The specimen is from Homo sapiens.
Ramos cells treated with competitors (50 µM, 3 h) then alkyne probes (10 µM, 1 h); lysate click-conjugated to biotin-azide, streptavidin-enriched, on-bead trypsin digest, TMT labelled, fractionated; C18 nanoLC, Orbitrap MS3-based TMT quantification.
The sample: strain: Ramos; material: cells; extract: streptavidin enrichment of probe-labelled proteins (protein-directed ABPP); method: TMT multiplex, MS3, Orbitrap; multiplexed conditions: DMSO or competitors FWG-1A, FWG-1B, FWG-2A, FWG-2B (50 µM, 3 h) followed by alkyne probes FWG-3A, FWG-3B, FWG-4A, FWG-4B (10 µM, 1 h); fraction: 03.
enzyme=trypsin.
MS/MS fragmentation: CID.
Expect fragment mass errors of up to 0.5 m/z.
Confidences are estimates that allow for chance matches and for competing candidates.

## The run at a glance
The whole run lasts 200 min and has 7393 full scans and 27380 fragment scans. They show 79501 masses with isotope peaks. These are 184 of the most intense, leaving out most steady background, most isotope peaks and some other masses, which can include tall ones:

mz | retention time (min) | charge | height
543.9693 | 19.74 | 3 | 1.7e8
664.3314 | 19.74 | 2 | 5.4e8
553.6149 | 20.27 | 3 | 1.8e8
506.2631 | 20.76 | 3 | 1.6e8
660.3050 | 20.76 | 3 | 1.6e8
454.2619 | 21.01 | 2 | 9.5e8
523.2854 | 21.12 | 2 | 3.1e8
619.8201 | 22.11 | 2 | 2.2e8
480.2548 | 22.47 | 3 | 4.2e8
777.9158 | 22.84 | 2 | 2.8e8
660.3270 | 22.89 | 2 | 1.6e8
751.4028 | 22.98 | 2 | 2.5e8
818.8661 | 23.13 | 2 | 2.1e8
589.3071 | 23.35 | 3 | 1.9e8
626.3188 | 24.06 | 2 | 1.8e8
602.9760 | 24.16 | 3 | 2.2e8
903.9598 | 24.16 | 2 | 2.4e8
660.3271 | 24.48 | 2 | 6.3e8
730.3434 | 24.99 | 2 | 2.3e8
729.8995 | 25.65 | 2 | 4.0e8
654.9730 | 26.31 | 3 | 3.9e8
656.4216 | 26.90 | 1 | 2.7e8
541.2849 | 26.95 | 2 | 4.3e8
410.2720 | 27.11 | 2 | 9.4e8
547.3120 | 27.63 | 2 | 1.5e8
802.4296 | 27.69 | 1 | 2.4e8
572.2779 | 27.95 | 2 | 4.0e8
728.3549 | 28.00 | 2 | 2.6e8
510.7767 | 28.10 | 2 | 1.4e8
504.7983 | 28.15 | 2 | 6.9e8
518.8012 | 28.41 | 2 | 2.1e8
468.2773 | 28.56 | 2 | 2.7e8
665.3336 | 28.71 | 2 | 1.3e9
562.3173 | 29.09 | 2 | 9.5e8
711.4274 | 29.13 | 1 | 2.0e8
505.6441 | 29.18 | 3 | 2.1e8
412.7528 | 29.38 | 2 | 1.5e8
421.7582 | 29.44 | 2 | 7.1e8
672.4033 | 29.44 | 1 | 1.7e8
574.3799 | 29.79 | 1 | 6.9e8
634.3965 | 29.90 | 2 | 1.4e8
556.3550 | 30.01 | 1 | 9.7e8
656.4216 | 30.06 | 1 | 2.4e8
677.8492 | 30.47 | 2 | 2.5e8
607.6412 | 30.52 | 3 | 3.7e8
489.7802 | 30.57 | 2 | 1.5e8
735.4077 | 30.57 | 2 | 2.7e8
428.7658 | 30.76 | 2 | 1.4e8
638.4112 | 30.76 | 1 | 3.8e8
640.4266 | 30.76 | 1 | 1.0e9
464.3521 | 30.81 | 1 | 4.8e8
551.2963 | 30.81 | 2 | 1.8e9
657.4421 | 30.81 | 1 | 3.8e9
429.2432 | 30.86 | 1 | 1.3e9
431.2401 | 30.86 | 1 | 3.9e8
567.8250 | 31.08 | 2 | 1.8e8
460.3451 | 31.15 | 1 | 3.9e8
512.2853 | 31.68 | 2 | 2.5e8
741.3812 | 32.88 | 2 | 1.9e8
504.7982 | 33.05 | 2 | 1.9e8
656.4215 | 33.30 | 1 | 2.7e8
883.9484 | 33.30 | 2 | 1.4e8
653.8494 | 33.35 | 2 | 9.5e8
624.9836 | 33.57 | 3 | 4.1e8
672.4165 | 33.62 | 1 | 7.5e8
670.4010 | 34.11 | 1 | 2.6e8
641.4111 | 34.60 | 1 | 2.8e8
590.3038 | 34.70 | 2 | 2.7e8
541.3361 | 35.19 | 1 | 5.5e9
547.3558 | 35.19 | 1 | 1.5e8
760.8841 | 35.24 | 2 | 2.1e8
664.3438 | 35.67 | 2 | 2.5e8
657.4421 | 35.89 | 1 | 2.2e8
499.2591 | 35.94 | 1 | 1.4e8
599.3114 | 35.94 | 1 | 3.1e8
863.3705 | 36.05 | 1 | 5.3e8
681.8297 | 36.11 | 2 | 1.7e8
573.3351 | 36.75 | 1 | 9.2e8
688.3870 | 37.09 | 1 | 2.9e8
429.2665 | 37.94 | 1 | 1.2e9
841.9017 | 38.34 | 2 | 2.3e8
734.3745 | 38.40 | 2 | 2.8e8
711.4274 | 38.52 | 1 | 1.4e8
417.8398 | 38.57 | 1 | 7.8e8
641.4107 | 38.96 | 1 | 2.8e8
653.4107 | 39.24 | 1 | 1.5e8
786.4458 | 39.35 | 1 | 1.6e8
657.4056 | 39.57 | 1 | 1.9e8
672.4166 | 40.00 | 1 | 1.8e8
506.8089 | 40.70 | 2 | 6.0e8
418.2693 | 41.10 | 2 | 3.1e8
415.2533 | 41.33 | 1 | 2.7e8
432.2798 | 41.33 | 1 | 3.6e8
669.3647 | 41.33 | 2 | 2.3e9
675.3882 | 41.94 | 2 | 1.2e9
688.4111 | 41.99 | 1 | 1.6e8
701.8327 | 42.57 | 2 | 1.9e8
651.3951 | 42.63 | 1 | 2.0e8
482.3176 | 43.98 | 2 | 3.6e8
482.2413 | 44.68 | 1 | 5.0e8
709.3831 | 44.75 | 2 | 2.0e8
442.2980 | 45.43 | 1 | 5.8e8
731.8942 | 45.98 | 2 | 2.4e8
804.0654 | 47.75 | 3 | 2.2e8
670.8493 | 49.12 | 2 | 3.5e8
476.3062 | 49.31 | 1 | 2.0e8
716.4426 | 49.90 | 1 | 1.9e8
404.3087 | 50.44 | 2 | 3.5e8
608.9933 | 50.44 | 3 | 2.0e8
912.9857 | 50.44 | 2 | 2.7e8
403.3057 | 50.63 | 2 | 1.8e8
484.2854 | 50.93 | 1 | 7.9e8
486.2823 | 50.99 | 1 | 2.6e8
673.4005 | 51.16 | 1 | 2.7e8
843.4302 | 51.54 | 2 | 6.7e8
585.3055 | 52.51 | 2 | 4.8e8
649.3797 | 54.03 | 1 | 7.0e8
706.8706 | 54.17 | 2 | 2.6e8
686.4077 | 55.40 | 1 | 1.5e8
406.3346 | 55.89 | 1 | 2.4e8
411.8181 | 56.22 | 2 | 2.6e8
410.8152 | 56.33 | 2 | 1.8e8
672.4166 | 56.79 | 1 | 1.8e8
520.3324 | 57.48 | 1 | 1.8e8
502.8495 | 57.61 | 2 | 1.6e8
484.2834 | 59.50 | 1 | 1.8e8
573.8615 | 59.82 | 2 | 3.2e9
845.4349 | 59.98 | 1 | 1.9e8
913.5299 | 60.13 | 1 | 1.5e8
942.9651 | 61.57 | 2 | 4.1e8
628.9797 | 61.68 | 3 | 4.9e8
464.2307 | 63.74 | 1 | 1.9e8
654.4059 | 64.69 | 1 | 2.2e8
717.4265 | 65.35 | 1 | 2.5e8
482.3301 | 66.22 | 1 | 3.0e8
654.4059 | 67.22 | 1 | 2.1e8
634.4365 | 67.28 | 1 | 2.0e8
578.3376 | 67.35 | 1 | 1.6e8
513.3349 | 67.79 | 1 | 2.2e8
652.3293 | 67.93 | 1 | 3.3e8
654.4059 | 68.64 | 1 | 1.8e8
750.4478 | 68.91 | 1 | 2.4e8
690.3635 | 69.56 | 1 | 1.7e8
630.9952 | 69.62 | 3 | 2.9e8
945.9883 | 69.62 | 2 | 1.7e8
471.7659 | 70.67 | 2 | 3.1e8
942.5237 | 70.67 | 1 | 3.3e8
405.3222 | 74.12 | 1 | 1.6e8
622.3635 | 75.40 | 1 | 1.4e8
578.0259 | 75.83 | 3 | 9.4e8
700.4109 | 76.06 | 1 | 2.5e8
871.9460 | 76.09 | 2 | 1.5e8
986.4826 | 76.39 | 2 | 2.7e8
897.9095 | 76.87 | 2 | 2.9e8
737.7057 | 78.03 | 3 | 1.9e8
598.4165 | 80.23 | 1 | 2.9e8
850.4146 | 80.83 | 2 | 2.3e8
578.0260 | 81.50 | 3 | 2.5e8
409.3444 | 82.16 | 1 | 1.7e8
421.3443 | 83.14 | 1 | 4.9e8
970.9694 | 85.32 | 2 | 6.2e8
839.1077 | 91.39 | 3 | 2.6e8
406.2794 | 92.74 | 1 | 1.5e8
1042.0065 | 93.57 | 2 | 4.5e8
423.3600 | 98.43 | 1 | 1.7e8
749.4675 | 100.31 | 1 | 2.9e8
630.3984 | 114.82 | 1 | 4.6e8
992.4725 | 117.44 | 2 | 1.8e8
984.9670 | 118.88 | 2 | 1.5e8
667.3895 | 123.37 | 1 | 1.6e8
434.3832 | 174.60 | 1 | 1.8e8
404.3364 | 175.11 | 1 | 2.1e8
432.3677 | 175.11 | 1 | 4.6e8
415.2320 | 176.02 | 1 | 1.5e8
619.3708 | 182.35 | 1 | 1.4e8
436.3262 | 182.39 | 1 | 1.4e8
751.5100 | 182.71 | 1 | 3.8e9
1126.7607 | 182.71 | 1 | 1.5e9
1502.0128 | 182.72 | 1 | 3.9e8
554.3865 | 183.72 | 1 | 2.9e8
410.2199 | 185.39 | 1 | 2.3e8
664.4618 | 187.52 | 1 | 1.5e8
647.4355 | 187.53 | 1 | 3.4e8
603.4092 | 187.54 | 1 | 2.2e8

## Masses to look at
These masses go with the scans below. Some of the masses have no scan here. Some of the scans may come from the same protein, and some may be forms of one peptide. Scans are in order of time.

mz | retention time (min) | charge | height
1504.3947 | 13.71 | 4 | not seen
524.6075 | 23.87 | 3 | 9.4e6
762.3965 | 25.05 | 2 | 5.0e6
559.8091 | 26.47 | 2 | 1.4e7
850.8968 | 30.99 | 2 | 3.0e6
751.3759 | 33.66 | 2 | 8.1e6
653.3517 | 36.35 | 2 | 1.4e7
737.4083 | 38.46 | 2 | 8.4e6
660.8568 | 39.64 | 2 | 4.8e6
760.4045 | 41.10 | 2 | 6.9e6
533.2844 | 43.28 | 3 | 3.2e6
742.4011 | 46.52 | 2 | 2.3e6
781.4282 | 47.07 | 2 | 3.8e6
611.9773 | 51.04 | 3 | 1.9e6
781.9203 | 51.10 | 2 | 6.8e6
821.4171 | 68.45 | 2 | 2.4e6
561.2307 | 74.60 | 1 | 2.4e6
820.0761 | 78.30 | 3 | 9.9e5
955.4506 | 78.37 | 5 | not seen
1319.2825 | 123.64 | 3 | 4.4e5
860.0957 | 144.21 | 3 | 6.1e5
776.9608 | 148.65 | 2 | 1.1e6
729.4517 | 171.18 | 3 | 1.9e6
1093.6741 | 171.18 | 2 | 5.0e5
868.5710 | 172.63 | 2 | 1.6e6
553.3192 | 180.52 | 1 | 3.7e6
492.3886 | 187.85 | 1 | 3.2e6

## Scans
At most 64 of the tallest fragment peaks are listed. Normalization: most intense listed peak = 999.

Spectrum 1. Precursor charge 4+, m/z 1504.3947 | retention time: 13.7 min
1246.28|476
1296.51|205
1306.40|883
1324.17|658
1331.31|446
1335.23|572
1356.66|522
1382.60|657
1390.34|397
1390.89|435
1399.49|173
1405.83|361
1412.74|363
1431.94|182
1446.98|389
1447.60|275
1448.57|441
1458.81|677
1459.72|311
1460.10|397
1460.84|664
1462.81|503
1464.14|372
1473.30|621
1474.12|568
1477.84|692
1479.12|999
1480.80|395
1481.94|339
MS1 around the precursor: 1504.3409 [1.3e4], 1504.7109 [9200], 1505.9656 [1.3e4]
Explained peaks: none
Matches: unidentified

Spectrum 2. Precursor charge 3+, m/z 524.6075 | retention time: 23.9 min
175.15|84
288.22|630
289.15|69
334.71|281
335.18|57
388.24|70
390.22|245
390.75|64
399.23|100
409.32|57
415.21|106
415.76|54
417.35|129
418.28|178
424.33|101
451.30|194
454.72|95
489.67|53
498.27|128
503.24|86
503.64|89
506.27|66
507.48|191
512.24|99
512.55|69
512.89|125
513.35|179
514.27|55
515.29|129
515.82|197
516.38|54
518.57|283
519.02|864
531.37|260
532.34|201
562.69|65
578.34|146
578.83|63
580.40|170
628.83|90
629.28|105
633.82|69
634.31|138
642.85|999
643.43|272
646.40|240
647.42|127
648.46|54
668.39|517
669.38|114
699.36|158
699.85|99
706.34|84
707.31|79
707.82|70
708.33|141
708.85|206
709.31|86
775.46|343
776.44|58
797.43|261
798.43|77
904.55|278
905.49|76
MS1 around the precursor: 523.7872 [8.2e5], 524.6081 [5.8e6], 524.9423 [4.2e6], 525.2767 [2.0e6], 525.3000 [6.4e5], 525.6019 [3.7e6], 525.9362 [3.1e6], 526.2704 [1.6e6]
Explained peaks:
- y1 +R, 175.15
- y2 +L, 288.22
- y3 +E, 417.35
- y4 +N, 531.37
- y5 +H, 668.39
- y5(2+), 334.71
- y6 +E, 797.43
- b1 +(tmtpro)-L, 418.28
- b3 +NN, 646.40
- b4 +E, 775.46
- b5 +E, 904.55
- b8(2+) +HNE, 642.85
- b9(2+) +L, 699.36
- y4-H2O, 513.35
- b8-H2O(2+), 633.82
- y6(2+) or y3-H2O, 399.23
- p-H2O(3+), 519.02
- b3 13C, 647.42
- y5 13C, 669.38
- b4 13C, 776.44
- y6 13C, 798.43
- b5 13C, 905.49
Matches:
  (tmtpro)-LNNEEHNELR (99%)

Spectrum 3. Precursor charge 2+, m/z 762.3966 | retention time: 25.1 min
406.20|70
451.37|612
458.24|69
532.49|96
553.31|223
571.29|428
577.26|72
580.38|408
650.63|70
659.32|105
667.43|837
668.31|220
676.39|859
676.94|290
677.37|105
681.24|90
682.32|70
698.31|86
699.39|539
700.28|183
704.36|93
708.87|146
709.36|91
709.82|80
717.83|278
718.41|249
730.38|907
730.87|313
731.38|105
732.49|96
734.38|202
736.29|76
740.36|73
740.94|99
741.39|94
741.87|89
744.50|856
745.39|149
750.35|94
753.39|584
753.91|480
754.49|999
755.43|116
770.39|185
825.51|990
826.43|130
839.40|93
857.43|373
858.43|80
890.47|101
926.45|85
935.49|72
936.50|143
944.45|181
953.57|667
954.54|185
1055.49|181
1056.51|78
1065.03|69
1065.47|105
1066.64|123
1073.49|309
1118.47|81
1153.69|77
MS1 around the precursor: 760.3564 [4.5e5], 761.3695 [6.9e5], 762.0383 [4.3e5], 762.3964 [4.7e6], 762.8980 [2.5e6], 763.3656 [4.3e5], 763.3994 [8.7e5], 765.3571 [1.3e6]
Explained peaks:
- y1 +K(tmtpro), 451.37
- y2 +E, 580.38
- y3 +S, 667.43
- y4 +S, 754.49
- y5 +A, 825.51
- y6 +Q, 953.57
- y7 +L, 1066.64
- y8 +S, 1153.69
- y8(2+), 577.26
- y10(2+) +PT, 676.39
- b5, 458.24
- b6 +L, 571.29
- b7 +Q, 699.39
- b8 +A, 770.39
- b9 +S, 857.43
- b10 +S, 944.45
- b11 +E, 1073.49
- y6-H2O, 935.49
- y6-NH3, 936.50
- b6-H2O, 553.31
- b9-H2O, 839.40
- b10-H2O, 926.45
- b11-H2O, 1055.49
- p-H2O(2+), 753.39
- y3 13C, 668.31
- b7 13C, 700.28
- y4 13C, 755.43
- y5 13C, 826.43
- b9 13C, 858.43
- y6 13C, 954.54
Matches:
  GDPTSLQASSEK(tmtpro) (99%)

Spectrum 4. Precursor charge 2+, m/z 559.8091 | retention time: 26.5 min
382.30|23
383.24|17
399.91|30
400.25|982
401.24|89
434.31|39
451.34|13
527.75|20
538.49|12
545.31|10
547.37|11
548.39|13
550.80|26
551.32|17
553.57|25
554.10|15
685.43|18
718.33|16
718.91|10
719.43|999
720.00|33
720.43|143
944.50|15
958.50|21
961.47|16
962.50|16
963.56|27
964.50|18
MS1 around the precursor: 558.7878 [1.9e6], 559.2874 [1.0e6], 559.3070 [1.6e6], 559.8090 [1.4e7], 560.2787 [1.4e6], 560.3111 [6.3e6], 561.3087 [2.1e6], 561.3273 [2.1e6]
Explained peaks:
- y4, 400.25
- b1 +(tmtpro)-E, 434.31
- b4 +LGD, 719.43
- b7 +PAG, 944.50
- y4-H2O, 382.30
- p-H2O(2+), 550.80
- y4 13C, 401.24
Matches:
  (tmtpro)-ELGDPAGR (95%)

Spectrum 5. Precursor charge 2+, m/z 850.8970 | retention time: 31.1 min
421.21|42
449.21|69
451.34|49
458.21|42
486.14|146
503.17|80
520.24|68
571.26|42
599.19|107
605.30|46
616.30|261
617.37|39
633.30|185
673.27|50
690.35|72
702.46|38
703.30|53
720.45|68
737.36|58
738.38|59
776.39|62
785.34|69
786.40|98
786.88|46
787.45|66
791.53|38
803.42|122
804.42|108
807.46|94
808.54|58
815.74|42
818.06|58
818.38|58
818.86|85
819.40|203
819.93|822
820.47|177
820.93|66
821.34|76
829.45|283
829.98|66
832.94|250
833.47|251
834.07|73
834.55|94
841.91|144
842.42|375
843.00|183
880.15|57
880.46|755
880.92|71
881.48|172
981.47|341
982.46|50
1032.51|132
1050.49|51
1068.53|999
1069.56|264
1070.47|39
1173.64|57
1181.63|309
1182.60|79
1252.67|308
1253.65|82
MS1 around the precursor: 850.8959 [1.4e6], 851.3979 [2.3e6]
Explained peaks: none
Matches: not identified

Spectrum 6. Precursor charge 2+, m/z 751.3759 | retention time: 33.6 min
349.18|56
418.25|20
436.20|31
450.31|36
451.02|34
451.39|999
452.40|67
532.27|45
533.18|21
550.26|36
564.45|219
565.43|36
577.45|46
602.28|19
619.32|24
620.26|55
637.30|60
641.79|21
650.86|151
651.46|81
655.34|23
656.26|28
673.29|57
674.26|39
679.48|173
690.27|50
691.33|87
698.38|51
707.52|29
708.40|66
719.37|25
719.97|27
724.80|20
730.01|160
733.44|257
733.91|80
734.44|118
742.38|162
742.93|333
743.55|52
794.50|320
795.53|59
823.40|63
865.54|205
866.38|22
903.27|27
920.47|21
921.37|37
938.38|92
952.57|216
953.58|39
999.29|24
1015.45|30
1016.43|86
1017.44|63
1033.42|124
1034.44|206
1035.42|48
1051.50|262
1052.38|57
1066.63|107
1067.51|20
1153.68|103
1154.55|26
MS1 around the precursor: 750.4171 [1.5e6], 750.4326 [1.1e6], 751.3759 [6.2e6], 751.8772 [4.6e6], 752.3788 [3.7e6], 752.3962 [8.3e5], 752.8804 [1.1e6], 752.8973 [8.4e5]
Explained peaks:
- y1 +K(tmtpro), 451.39
- y2 +I, 564.45
- y3 +D, 679.48
- y4 +D, 794.50
- y5 +A, 865.54
- y6 +S, 952.57
- y7 +N, 1066.63
- y8 +S, 1153.68
- y8(2+), 577.45
- y9(2+) +F, 650.86
- b3 +SNF, 349.18
- b4 +S, 436.20
- b5 +N, 550.26
- b6 +S, 637.30
- b7 +A, 708.40
- b8 +D, 823.40
- b9 +D, 938.38
- b10 +I, 1051.50
- b4-H2O, 418.25
- b5-H2O, 532.27
- b6-H2O, 619.32
- b6-NH3, 620.26
- b7-H2O, 690.27
- b7-NH3, 691.33
- b9-H2O, 920.47
- b9-NH3, 921.37
- b10-H2O, 1033.42
- b10-NH3, 1034.44
- p-H2O(2+), 742.38
- y1 13C, 452.40
- y2 13C, 565.43
- y4 13C, 795.53
- y5 13C, 866.38
- y6 13C, 953.58
- b10-NH3 13C, 1035.42
- b10 13C, 1052.38
- y7 13C, 1067.51
- y8 13C, 1154.55
Matches:
  SNFSNSADDIK(tmtpro) (99%)

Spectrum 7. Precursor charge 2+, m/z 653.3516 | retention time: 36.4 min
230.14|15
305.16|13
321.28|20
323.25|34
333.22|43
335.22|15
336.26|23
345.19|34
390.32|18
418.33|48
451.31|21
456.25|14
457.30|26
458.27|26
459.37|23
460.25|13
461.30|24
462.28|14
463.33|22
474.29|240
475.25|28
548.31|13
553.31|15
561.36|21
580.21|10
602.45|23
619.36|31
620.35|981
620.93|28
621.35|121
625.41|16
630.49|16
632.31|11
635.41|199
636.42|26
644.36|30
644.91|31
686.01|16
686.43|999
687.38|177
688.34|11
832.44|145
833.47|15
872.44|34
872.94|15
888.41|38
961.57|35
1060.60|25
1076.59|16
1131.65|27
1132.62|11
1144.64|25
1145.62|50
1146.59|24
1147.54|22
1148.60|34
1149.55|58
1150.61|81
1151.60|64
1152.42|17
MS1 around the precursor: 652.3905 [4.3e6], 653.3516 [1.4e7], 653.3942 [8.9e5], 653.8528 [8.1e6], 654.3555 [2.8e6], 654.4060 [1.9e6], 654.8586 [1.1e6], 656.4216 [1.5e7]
Explained peaks:
- y3 +VAR, 345.19
- y4 +E, 474.29
- y6 +PD, 686.43
- y8 +SD, 888.41
- b1 +(tmtpro)-L, 418.33
- b3 +SD, 620.35
- b5 +PD, 832.44
- b6 +E, 961.57
- b7 +V, 1060.60
- b8 +A, 1131.65
- y4-NH3, 457.30
- b3-H2O, 602.45
- p-H2O(2+), 644.36
- y4 13C, 475.25
- y6 13C, 687.38
- b5 13C, 833.47
- b8 13C, 1132.62
Matches:
  (tmtpro)-LSDPDEVAR (99%)

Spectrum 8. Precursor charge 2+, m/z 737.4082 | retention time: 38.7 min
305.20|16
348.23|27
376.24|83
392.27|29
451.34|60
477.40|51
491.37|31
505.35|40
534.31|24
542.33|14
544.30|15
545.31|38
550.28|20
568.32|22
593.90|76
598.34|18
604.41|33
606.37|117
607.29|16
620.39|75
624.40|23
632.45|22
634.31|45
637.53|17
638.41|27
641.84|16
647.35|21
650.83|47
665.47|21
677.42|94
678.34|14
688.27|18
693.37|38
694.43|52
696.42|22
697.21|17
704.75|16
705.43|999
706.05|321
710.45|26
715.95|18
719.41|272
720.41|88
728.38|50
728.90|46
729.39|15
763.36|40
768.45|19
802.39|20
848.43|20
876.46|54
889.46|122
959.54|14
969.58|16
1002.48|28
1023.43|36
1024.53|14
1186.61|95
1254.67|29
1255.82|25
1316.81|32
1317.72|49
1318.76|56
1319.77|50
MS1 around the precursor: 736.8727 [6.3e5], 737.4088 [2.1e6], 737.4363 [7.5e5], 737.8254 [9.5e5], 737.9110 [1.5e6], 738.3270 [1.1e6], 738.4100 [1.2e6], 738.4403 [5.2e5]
Explained peaks:
- y1 +K(tmtpro), 451.34
- y2 +M(ox), 598.34
- b1 +(tmtpro)-A, 376.24
- b2 +E, 505.35
- b3 +E, 634.31
- b4 +E, 763.36
- b5 +I, 876.46
- b6 +M(ox), 1023.43
- y3-H2O, 693.37
- y3-NH3, 694.43
- a1, 348.23
- a2, 477.40
- a3, 606.37
- p-H2O(2+), 728.38
- b6 13C, 1024.53
Matches:
  (tmtpro)-AEEEIM(ox)K(tmtpro) (90%)

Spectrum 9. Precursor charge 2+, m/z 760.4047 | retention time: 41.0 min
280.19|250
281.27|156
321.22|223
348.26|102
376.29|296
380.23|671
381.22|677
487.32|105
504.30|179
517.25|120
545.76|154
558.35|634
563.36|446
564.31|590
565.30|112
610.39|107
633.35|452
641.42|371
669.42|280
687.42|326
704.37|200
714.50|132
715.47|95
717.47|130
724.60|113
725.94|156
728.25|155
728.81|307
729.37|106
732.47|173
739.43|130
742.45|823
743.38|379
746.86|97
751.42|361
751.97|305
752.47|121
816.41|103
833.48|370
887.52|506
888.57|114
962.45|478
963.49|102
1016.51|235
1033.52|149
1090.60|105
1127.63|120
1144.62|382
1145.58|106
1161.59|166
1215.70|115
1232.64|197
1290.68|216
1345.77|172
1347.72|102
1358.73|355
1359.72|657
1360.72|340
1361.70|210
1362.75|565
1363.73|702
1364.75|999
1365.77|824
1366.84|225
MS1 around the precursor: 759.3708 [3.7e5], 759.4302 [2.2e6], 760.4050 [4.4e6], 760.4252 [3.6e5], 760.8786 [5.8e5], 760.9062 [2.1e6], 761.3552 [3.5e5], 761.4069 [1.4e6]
Explained peaks:
- y6, 558.35
- y7 +E, 687.42
- y9 +AE, 887.52
- y10 +E, 1016.51
- y11 +Q, 1144.62
- b1 +(tmtpro)-A, 376.29
- b2 +Q, 504.30
- b3 +E, 633.35
- b4 +A, 704.37
- b5 +E, 833.48
- b6 +E, 962.45
- b7 +A, 1033.52
- b8 +G, 1090.60
- b9 +A, 1161.59
- b10 +A, 1232.64
- b11 +L, 1345.77
- y7-H2O, 669.42
- b10-NH3, 1215.70
- a1, 348.26
- y5 or b2-NH3, 487.32
- y8 or b5-NH3, 816.41
- p-H2O(2+), 751.42
- y9 13C, 888.57
- b6 13C, 963.49
- y11 13C, 1145.58
Matches:
  (tmtpro)-AQEAEEAGAALR (99%)

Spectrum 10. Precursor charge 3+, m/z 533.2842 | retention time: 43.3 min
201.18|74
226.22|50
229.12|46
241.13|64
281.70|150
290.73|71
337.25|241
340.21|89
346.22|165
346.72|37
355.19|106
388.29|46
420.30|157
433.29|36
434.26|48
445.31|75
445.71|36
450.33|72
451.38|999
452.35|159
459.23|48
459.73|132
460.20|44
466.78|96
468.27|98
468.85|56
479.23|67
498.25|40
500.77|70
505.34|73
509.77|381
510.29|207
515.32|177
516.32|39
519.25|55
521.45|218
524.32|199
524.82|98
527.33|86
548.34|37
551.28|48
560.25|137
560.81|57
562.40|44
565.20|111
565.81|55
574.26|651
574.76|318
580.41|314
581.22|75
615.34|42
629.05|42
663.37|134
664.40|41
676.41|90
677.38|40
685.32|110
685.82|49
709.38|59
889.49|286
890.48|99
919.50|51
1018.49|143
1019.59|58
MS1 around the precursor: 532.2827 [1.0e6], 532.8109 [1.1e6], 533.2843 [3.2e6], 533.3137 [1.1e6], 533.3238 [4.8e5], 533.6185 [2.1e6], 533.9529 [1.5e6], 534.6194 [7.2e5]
Explained peaks:
- y1 +K(tmtpro), 451.38
- y1(2+), 226.22
- y2 +E, 580.41
- y2(2+), 290.73
- y3 +E, 709.38
- y3(2+), 355.19
- y5(2+) +PE, 468.27
- y7(2+) +PS, 560.25
- y8(2+) +H, 629.05
- y9(2+) +L, 685.32
- b2 +DL, 229.12
- b4 +LH, 479.23
- b6 +PS, 663.37
- b8 +PE, 889.49
- b8(2+), 445.31
- b9 +E, 1018.49
- b9(2+), 509.77
- b10(2+) +E, 574.26
- y2-H2O, 562.40
- y9-H2O(2+), 676.41
- a2, 201.18
- p-H2O(3+), 527.33
- y1 13C, 452.35
- y2 13C, 581.22
- b6 13C, 664.40
- b8 13C, 890.48
- b9 13C, 1019.59
Matches:
  DLLHPSPEEEK(tmtpro) (99%)

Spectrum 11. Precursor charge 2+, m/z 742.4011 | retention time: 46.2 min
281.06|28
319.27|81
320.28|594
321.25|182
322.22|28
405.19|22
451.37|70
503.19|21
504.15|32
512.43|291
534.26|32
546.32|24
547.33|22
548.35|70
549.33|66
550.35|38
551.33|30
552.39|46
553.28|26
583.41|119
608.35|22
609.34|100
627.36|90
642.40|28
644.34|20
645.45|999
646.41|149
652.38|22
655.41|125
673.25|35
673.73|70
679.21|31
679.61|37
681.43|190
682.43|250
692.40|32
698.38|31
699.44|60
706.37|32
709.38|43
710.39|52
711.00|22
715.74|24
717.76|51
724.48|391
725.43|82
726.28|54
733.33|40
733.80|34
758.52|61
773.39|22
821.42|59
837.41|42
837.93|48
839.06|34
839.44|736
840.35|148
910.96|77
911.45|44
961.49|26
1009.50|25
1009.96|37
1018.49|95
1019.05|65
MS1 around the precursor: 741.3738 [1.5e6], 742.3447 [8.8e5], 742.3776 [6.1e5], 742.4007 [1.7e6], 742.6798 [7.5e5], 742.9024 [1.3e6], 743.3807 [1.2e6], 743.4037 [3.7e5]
Explained peaks:
- y1 +K(tmtpro), 451.37
- y2 +P, 548.35
- y3 +P, 645.45
- y4 +L, 758.52
- y7(2+) +PPA, 512.43
- b6, 655.41
- b8 +AL, 839.44
- b8-H2O, 821.42
- a7, 698.38
- y3-H2O or a6, 627.36
- y3 13C, 646.41
- b8 13C, 840.35
Matches:
  SEDEPPALPPK(tmtpro) (99%)

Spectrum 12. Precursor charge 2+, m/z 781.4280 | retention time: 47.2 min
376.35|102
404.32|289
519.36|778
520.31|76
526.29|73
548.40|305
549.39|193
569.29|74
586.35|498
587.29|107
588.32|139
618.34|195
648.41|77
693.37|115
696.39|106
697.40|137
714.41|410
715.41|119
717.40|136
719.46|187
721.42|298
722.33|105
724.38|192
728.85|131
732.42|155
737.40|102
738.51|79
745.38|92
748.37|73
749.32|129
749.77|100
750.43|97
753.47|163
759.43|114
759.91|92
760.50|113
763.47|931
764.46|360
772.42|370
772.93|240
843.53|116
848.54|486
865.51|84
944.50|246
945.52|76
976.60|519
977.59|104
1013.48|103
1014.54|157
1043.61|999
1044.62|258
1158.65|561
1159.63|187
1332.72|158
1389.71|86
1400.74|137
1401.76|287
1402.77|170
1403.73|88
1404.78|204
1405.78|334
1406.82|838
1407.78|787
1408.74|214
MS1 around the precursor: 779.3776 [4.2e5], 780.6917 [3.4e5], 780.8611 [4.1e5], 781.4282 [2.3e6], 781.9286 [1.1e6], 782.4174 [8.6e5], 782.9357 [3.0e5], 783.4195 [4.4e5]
Explained peaks:
- y6, 586.35
- y7 +Q, 714.41
- y8 +E, 843.53
- y9 +T, 944.50
- y10 +V, 1043.61
- y11 +D, 1158.65
- b1 +(tmtpro)-V, 404.32
- b2 +D, 519.36
- b3 +V, 618.34
- b4 +T, 719.46
- b5 +E, 848.54
- b6 +Q, 976.60
- y6-NH3, 569.29
- y7-H2O, 696.39
- y7-NH3, 697.40
- a1, 376.35
- p-H2O(2+), 772.42
- b2 13C, 520.31
- y6 13C, 587.29
- y7 13C, 715.41
- y9 13C, 945.52
- b6 13C, 977.59
- y10 13C, 1044.62
- y11 13C, 1159.63
Matches:
  (tmtpro)-VDVTEQPGLSGR (99%)

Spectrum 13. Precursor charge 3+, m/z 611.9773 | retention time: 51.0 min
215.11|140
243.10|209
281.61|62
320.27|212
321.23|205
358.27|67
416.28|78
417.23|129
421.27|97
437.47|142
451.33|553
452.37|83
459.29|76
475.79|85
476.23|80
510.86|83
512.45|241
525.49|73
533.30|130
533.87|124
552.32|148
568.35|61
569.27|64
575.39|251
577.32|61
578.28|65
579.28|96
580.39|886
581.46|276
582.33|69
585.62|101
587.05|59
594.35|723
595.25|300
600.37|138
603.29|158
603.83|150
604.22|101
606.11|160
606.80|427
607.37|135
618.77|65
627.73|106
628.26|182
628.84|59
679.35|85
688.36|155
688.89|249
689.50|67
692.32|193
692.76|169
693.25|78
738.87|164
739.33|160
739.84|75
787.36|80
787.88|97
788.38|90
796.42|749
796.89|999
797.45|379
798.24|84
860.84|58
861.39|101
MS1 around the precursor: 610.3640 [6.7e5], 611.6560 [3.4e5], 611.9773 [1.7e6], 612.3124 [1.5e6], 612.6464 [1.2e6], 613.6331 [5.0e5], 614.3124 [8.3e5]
Explained peaks:
- y1 +K(tmtpro), 451.33
- y2 +E, 580.39
- y3 +V, 679.35
- y6(2+) +DRD, 533.30
- y7(2+) +F, 606.80
- y8(2+) +Y, 688.36
- y9(2+) +T, 738.87
- y10(2+) +D, 796.89
- y11(2+) +E, 861.39
- b2 +LE, 243.10
- b3 +D, 358.27
- b4 +T, 459.29
- b9(2+), 578.28
- b10(2+) +V, 627.73
- b11(2+) +E, 692.32
- y10-H2O(2+), 787.36
- b9-H2O(2+), 569.27
- b10-H2O(2+), 618.77
- a2, 215.11
- p-H2O(3+), 606.11
- y1 13C, 452.37
- y2 13C, 581.46
Matches:
  LEDTYFDRDVEK(tmtpro) (99%)

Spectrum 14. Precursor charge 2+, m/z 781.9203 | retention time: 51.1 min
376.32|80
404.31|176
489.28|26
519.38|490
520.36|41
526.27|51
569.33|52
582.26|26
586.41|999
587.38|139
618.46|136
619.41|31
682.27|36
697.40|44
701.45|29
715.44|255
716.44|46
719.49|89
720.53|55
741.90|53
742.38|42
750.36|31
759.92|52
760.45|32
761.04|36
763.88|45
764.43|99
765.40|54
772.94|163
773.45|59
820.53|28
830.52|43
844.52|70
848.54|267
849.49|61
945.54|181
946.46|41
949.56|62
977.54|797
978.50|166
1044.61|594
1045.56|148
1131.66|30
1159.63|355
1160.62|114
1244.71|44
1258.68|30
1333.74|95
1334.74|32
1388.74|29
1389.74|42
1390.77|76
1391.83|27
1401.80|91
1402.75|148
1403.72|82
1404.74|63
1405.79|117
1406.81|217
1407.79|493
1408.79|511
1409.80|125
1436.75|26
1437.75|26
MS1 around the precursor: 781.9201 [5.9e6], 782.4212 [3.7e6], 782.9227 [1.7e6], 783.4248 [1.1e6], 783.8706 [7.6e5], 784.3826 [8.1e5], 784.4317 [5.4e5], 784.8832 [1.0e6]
Relative to scan 12, this peptide measures about 0.98 Da heavier. The peaks in common include that scan's b1, b2, b3, b4, b5 and y6.
Explained peaks:
- y5, 489.28
- y6 +P, 586.41
- y7 +Q(deam), 715.44
- y8 +E, 844.52
- y9 +T, 945.54
- y10 +V, 1044.61
- y11 +D, 1159.63
- b1 +(tmtpro)-V, 404.31
- b2 +D, 519.38
- b3 +V, 618.46
- b4 +T, 719.49
- b5 +E, 848.54
- b6 +Q(deam), 977.54
- b8 +PG, 1131.66
- b9 +L, 1244.71
- b11 +SG, 1388.74
- y6-NH3, 569.33
- y7-H2O, 697.40
- b4-H2O, 701.45
- b5-H2O, 830.52
- a1, 376.32
- a5, 820.53
- a6, 949.56
- p-H2O(2+), 772.94
- b2 13C, 520.36
- y6 13C, 587.38
- b3 13C, 619.41
- y7 13C, 716.44
- b5 13C, 849.49
- y9 13C, 946.46
- b6 13C, 978.50
- y10 13C, 1045.56
- y11 13C, 1160.62
Matches:
  (tmtpro)-VDVTEQ(deam)PGLSGR (99%)

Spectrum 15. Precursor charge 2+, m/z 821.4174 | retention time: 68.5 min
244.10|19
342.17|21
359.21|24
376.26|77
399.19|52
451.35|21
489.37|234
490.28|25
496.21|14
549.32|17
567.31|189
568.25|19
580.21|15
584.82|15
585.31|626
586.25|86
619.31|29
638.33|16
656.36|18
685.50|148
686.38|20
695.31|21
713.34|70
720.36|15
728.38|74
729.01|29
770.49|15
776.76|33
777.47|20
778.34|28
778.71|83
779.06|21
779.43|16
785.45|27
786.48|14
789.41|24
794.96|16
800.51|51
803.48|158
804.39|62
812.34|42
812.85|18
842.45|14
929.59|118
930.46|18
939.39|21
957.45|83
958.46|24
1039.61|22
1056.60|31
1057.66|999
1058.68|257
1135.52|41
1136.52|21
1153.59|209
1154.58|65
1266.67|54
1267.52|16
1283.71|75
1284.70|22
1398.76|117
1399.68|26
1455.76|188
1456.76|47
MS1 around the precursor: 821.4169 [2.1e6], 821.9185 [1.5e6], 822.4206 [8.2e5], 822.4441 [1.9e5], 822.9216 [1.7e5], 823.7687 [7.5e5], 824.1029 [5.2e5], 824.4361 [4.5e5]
Explained peaks: none
Matches: not identified

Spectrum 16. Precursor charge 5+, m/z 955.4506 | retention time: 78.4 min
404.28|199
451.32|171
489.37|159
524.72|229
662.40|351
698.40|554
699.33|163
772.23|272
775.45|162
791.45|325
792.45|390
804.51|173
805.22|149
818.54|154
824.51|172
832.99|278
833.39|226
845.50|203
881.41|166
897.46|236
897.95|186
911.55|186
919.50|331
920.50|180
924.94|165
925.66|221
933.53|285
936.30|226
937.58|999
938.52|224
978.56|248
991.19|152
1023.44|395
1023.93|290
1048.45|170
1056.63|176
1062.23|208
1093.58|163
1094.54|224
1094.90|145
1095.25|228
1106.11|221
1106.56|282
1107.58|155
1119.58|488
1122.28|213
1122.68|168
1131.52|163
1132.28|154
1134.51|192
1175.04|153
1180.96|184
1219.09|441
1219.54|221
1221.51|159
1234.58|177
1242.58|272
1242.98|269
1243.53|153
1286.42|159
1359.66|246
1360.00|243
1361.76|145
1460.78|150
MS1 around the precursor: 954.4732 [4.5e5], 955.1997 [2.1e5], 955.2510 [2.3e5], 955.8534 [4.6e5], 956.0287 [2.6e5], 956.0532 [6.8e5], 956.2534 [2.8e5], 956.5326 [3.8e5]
Explained peaks:
- y6, 698.40
- y7 +F, 845.50
- y13(2+), 897.46
- y21(3+), 1023.44
- y23(3+) +DV, 1094.90
- y26(3+) +DEE, 1219.09
- b1 +(tmtpro)-V, 404.28
- b3 +EE, 662.40
- b4 +E, 791.45
- b5 +Q, 919.50
- b6 +E, 1048.45
- b7 +A, 1119.58
- b8 +D, 1234.58
- b13(2+), 937.58
- y11(2+) or b11(2+), 804.51
- y6 13C, 699.33
- b5 13C, 920.50
Matches:
  (tmtpro)-VEEEQEADEEDVS(ph)EEEAESK(tmtpro)EGTNK(tmtpro)DFPQNAIR (40%)
  (tmtpro)-VEEEQEADEEDVSEEEAES(ph)K(tmtpro)EGTNK(tmtpro)DFPQNAIR (35%)
  (tmtpro)-VEEEQEADEEDVSEEEAESK(tmtpro)EGT(ph)NK(tmtpro)DFPQNAIR (10%)
These differ only in where the modification sits.

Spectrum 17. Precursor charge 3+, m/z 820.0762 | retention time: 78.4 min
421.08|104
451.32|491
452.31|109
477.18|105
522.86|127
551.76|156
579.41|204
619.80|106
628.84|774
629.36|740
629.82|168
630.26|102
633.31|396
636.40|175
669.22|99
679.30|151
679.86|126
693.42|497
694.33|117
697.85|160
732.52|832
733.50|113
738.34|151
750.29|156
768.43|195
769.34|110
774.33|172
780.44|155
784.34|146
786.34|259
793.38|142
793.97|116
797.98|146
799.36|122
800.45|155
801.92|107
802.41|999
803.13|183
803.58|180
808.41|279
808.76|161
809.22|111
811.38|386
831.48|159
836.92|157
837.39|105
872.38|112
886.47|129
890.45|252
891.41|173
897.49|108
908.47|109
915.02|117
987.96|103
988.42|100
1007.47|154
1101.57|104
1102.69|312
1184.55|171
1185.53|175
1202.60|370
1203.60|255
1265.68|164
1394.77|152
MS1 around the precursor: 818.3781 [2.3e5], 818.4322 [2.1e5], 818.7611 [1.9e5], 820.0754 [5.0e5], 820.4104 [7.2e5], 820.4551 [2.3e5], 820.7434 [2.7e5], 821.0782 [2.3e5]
Explained peaks:
- y1 +K(tmtpro), 451.32
- y2 +Q, 579.41
- y3 +G, 636.40
- y4 +G, 693.42
- y6 +GF, 897.49
- y7(2+) +F, 522.86
- y9(2+) +PD, 628.84
- y13(2+), 836.92
- y14(2+) +V, 886.47
- y16(2+) +TT, 987.96
- b9, 786.34
- b12 +NNS, 1101.57
- b12(2+), 551.76
- b13 +T, 1202.60
- b9-H2O, 768.43
- b13-H2O, 1184.55
- y1 13C, 452.31
- y4 13C, 694.33
- b9-H2O 13C, 769.34
- b13 13C, 1203.60
Matches:
  IGGDAATTVNNSTPDFGFGGQK(tmtpro) (99%)

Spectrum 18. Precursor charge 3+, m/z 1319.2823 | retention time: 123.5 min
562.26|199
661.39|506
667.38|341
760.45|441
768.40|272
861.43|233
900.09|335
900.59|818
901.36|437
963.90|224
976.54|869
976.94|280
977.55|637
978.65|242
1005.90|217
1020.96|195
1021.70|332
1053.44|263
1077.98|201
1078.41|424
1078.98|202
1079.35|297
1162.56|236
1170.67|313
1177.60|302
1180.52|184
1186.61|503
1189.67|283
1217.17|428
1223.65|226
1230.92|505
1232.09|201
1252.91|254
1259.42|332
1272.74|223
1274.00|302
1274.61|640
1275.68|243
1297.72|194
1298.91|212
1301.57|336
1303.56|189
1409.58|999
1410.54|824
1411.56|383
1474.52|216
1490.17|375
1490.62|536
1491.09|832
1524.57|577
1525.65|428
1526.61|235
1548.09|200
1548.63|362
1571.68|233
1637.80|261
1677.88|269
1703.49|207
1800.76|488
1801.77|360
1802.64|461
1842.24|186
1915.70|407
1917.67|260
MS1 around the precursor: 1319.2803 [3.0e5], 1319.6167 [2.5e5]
Explained peaks:
- y10, 1162.56
- y12 +SC(cam), 1409.58
- y13 +D, 1524.57
- y14 +I, 1637.80
- y15 +Y, 1800.76
- y16 +D, 1915.70
- y18(2+) +QI, 1078.98
- y26(2+), 1490.62
- b3 +(tmtpro)-GSL, 562.26
- b4 +V, 661.39
- b5 +V, 760.45
- b7 +TN(deam), 976.54
- b10 +GGV, 1189.67
- b15(2+), 900.09
- b16(2+) +Q, 963.90
- b17(2+) +I, 1020.96
- b18(2+) +D, 1077.98
- b21(2+) +YID, 1274.00
- y17-H2O(2+), 1005.90
- y7 or b6, 861.43
- y27(2+) or b26(2+), 1548.09
- y12 13C, 1410.54
- y13 13C, 1525.65
- y15 13C, 1801.77
Matches:
  (tmtpro)-GSLVVTN(deam)GGVEHDLDQIDYIDSC(cam)TAEEEEAEVR picked at isotope +1 (90%)

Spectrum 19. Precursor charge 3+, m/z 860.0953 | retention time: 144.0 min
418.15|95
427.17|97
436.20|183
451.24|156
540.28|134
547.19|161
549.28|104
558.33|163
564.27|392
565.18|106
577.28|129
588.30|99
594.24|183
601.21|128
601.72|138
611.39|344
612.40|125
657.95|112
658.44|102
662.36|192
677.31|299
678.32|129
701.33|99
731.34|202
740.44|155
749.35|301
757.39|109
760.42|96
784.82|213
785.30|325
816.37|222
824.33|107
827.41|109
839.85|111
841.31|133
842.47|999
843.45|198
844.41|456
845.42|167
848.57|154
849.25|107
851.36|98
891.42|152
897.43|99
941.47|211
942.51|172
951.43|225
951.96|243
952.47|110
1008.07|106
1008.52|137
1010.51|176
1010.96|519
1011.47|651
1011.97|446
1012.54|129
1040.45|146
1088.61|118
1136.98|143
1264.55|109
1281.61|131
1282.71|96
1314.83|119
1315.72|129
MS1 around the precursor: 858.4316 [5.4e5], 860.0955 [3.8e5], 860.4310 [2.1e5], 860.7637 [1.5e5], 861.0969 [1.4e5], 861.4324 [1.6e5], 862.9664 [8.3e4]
Explained peaks:
- y1 +K(tmtpro), 451.24
- y2 +C(cam), 611.39
- y3 +E, 740.44
- y10(2+), 785.30
- y14(2+), 1011.47
- b5, 558.33
- b8 +PEL, 897.43
- b9 +L, 1010.51
- b4-H2O, 427.17
- b5-H2O, 540.28
- y2 13C, 612.40
Matches:
  EDLSLPELLDEEDVLQEC(cam)K(tmtpro) (90%)

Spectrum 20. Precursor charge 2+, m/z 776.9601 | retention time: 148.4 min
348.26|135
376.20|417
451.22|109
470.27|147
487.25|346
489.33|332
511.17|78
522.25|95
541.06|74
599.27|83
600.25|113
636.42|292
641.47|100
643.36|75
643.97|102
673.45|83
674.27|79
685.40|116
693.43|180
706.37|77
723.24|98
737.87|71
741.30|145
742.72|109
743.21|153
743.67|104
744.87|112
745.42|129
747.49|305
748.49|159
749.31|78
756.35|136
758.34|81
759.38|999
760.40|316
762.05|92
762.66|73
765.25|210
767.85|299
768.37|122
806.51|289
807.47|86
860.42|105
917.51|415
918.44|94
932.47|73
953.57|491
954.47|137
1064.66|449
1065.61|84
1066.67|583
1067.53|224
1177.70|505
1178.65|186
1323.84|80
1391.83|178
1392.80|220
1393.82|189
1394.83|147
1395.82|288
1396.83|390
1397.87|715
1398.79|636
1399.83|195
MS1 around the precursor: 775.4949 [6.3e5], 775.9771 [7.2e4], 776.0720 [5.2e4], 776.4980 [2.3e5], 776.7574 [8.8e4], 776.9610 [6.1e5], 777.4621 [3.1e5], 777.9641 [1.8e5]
Explained peaks:
- y4, 487.25
- y5 +I, 600.25
- y6 +F, 747.49
- y7 +I, 860.42
- y8 +G, 917.51
- y9 +F, 1064.66
- y10 +L, 1177.70
- b1 +(tmtpro)-A, 376.20
- b2 +L, 489.33
- b3 +F, 636.42
- b4 +G, 693.43
- b5 +I, 806.51
- b6 +F, 953.57
- b7 +I, 1066.67
- y4-NH3, 470.27
- a1, 348.26
- p-H2O(2+), 767.85
- y6 13C, 748.49
- b5 13C, 807.47
- y8 13C, 918.44
- b6 13C, 954.47
- y9 13C, 1065.61
- b7 13C, 1067.53
- y10 13C, 1178.65
Matches:
  (tmtpro)-ALFGIFIPSQR (99%)

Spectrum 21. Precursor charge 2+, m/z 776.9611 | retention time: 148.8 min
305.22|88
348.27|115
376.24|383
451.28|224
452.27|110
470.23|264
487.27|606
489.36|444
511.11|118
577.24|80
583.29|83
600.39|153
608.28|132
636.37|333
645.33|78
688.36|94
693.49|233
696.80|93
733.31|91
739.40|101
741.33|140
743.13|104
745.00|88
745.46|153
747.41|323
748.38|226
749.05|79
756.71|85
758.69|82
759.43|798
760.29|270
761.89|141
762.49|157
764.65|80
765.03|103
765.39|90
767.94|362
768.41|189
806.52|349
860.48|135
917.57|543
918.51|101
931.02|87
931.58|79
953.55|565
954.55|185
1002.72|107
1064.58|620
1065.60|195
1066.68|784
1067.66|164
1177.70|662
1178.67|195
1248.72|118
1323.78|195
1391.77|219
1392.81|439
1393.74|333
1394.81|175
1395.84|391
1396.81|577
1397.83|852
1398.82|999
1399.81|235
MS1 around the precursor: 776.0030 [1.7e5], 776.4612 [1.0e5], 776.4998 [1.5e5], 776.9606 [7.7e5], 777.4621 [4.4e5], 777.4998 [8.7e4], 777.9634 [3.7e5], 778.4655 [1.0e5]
Same precursor as scan 20 and at about the same time. Recurring here: scan 20's b7, y4, y5, y6, y7, y8, y9 and y10.
Explained peaks:
- y4, 487.27
- y5 +I, 600.39
- y6 +F, 747.41
- y7 +I, 860.48
- y8 +G, 917.57
- y9 +F, 1064.58
- y10 +L, 1177.70
- b1 +(tmtpro)-A, 376.24
- b2 +L, 489.36
- b3 +F, 636.37
- b4 +G, 693.49
- b5 +I, 806.52
- b6 +F, 953.55
- b7 +I, 1066.68
- y4-NH3, 470.23
- y5-NH3, 583.29
- a1, 348.27
- a3, 608.28
- p-H2O(2+), 767.94
- y8 13C, 918.51
- b6 13C, 954.55
- y9 13C, 1065.60
- b7 13C, 1067.66
- y10 13C, 1178.67
Matches:
  (tmtpro)-ALFGIFIPSQR (99%)

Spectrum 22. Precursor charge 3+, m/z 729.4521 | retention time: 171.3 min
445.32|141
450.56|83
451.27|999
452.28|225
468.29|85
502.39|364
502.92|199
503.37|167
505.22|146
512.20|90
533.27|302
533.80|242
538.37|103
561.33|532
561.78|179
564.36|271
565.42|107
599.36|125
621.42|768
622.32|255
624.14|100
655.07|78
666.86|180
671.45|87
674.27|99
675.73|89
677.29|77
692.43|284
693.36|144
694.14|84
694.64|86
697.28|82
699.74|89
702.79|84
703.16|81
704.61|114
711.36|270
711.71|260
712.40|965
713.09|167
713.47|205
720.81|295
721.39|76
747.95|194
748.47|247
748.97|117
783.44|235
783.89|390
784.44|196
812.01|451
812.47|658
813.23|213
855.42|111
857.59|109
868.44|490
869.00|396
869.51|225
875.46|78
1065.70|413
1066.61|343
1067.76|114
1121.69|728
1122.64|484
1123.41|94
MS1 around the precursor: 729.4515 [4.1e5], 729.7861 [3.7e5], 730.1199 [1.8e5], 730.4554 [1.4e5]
Explained peaks:
- y1 +K(tmtpro), 451.27
- y2 +L, 564.36
- y3 +G, 621.42
- y4 +A, 692.43
- y5 +Y, 855.42
- y7 +PI, 1065.70
- y7(2+), 533.27
- b6, 875.46
- b8 +FV, 1121.69
- b8(2+), 561.33
- b10(2+) +PI, 666.86
- b11(2+) +Y, 747.95
- b12(2+) +A, 783.89
- b13(2+) +G, 812.47
- b14(2+) +L, 868.44
- b7-H2O(2+), 502.92
- y1 13C, 452.28
- y2 13C, 565.42
- y3 13C, 622.32
- y4 13C, 693.36
- y7 13C, 1066.61
- b8 13C, 1122.64
Matches:
  (tmtpro)-VLLASSFVPIYAGLK(tmtpro) (99%)

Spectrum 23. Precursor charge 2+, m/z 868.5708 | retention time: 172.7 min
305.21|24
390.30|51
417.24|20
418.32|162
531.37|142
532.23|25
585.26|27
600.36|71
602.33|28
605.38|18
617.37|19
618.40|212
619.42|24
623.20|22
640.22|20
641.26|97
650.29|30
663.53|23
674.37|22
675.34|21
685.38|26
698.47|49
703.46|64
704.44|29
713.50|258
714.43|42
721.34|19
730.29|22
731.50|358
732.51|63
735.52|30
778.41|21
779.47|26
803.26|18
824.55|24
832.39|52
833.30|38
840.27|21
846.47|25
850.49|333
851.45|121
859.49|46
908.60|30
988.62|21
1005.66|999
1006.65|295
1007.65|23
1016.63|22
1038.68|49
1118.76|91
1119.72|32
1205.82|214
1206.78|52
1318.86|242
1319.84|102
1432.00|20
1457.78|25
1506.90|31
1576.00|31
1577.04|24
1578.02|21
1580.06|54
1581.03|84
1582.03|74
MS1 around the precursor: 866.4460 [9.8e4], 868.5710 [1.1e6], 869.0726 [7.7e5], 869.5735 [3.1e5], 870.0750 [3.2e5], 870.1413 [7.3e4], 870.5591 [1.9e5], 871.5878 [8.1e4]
Explained peaks:
- y6, 698.47
- y8 +PL, 908.60
- y9 +P, 1005.66
- y10 +L, 1118.76
- y11 +S, 1205.82
- y12 +L, 1318.86
- b1 +(tmtpro)-L, 418.32
- b2 +L, 531.37
- b3 +S, 618.40
- b4 +L, 731.50
- b7 +PPL, 1038.68
- y9-NH3, 988.62
- b3-H2O, 600.36
- b4-H2O, 713.50
- a1, 390.30
- a4, 703.46
- b2 13C, 532.23
- b3 13C, 619.42
- b4-H2O 13C, 714.43
- b4 13C, 732.51
- y9 13C, 1006.65
- y10 13C, 1119.72
- y12 13C, 1319.84
Matches:
  (tmtpro)-LLSLPPLPVITLR (99%)

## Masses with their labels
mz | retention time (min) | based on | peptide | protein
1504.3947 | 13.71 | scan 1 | unknown | -
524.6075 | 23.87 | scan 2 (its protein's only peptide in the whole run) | (tmtpro)-LNNEEHNELR | RIPK1 (rests on one peptide)
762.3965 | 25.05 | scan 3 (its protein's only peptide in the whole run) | GDPTSLQASSEK(tmtpro) | MEF2B (rests on one peptide)
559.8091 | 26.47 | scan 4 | (tmtpro)-ELGDPAGR | LIME1
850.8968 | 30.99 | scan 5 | unknown | -
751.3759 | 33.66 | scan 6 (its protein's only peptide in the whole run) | SNFSNSADDIK(tmtpro) | CBX5 (rests on one peptide)
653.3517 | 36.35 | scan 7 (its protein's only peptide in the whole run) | (tmtpro)-LSDPDEVAR | ETS1 (rests on one peptide)
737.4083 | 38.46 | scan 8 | (tmtpro)-AEEEIM(ox)K(tmtpro) | IGF2BP3
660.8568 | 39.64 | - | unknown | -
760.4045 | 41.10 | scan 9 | (tmtpro)-AQEAEEAGAALR | ACAP1
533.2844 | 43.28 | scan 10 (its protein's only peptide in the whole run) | DLLHPSPEEEK(tmtpro) | RPS27 (rests on one peptide)
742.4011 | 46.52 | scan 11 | SEDEPPALPPK(tmtpro) | EPS15
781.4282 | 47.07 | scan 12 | (tmtpro)-VDVTEQPGLSGR | TMX1
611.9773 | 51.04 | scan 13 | LEDTYFDRDVEK(tmtpro) | HMGCS1
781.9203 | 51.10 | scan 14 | (tmtpro)-VDVTEQ(deam)PGLSGR | TMX1
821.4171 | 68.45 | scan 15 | unknown | -
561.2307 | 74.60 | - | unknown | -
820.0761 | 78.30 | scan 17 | IGGDAATTVNNSTPDFGFGGQK(tmtpro) | KHSRP
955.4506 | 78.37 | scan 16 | (tmtpro)-VEEEQEADEEDVS(ph)EEEAESK(tmtpro)EGTNK(tmtpro)DFPQNAIR (site uncertain) | TMX1
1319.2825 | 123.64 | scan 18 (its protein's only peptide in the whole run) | (tmtpro)-GSLVVTN(deam)GGVEHDLDQIDYIDSC(cam)TAEEEEAEVR picked at isotope +1 | LRCH3 (rests on one peptide)
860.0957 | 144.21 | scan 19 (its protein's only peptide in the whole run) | EDLSLPELLDEEDVLQEC(cam)K(tmtpro) | PPP6R1 (rests on one peptide)
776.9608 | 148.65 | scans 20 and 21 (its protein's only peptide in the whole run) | (tmtpro)-ALFGIFIPSQR | POLE (rests on one peptide)
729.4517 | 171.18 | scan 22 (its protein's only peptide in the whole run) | (tmtpro)-VLLASSFVPIYAGLK(tmtpro) | PNPLA4 (rests on one peptide)
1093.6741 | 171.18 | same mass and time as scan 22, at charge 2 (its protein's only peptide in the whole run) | (tmtpro)-VLLASSFVPIYAGLK(tmtpro) | PNPLA4 (rests on one peptide)
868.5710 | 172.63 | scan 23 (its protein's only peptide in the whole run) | (tmtpro)-LLSLPPLPVITLR | HPS5 (rests on one peptide)
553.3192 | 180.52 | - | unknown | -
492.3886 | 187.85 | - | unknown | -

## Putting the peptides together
- Scans 12, 14 and 16: 2 peptides of Thioredoxin-related transmembrane protein 1 (TMX1, Q9H3N1). These scans cover residues 83-94 and 235-267 of its 280 residues.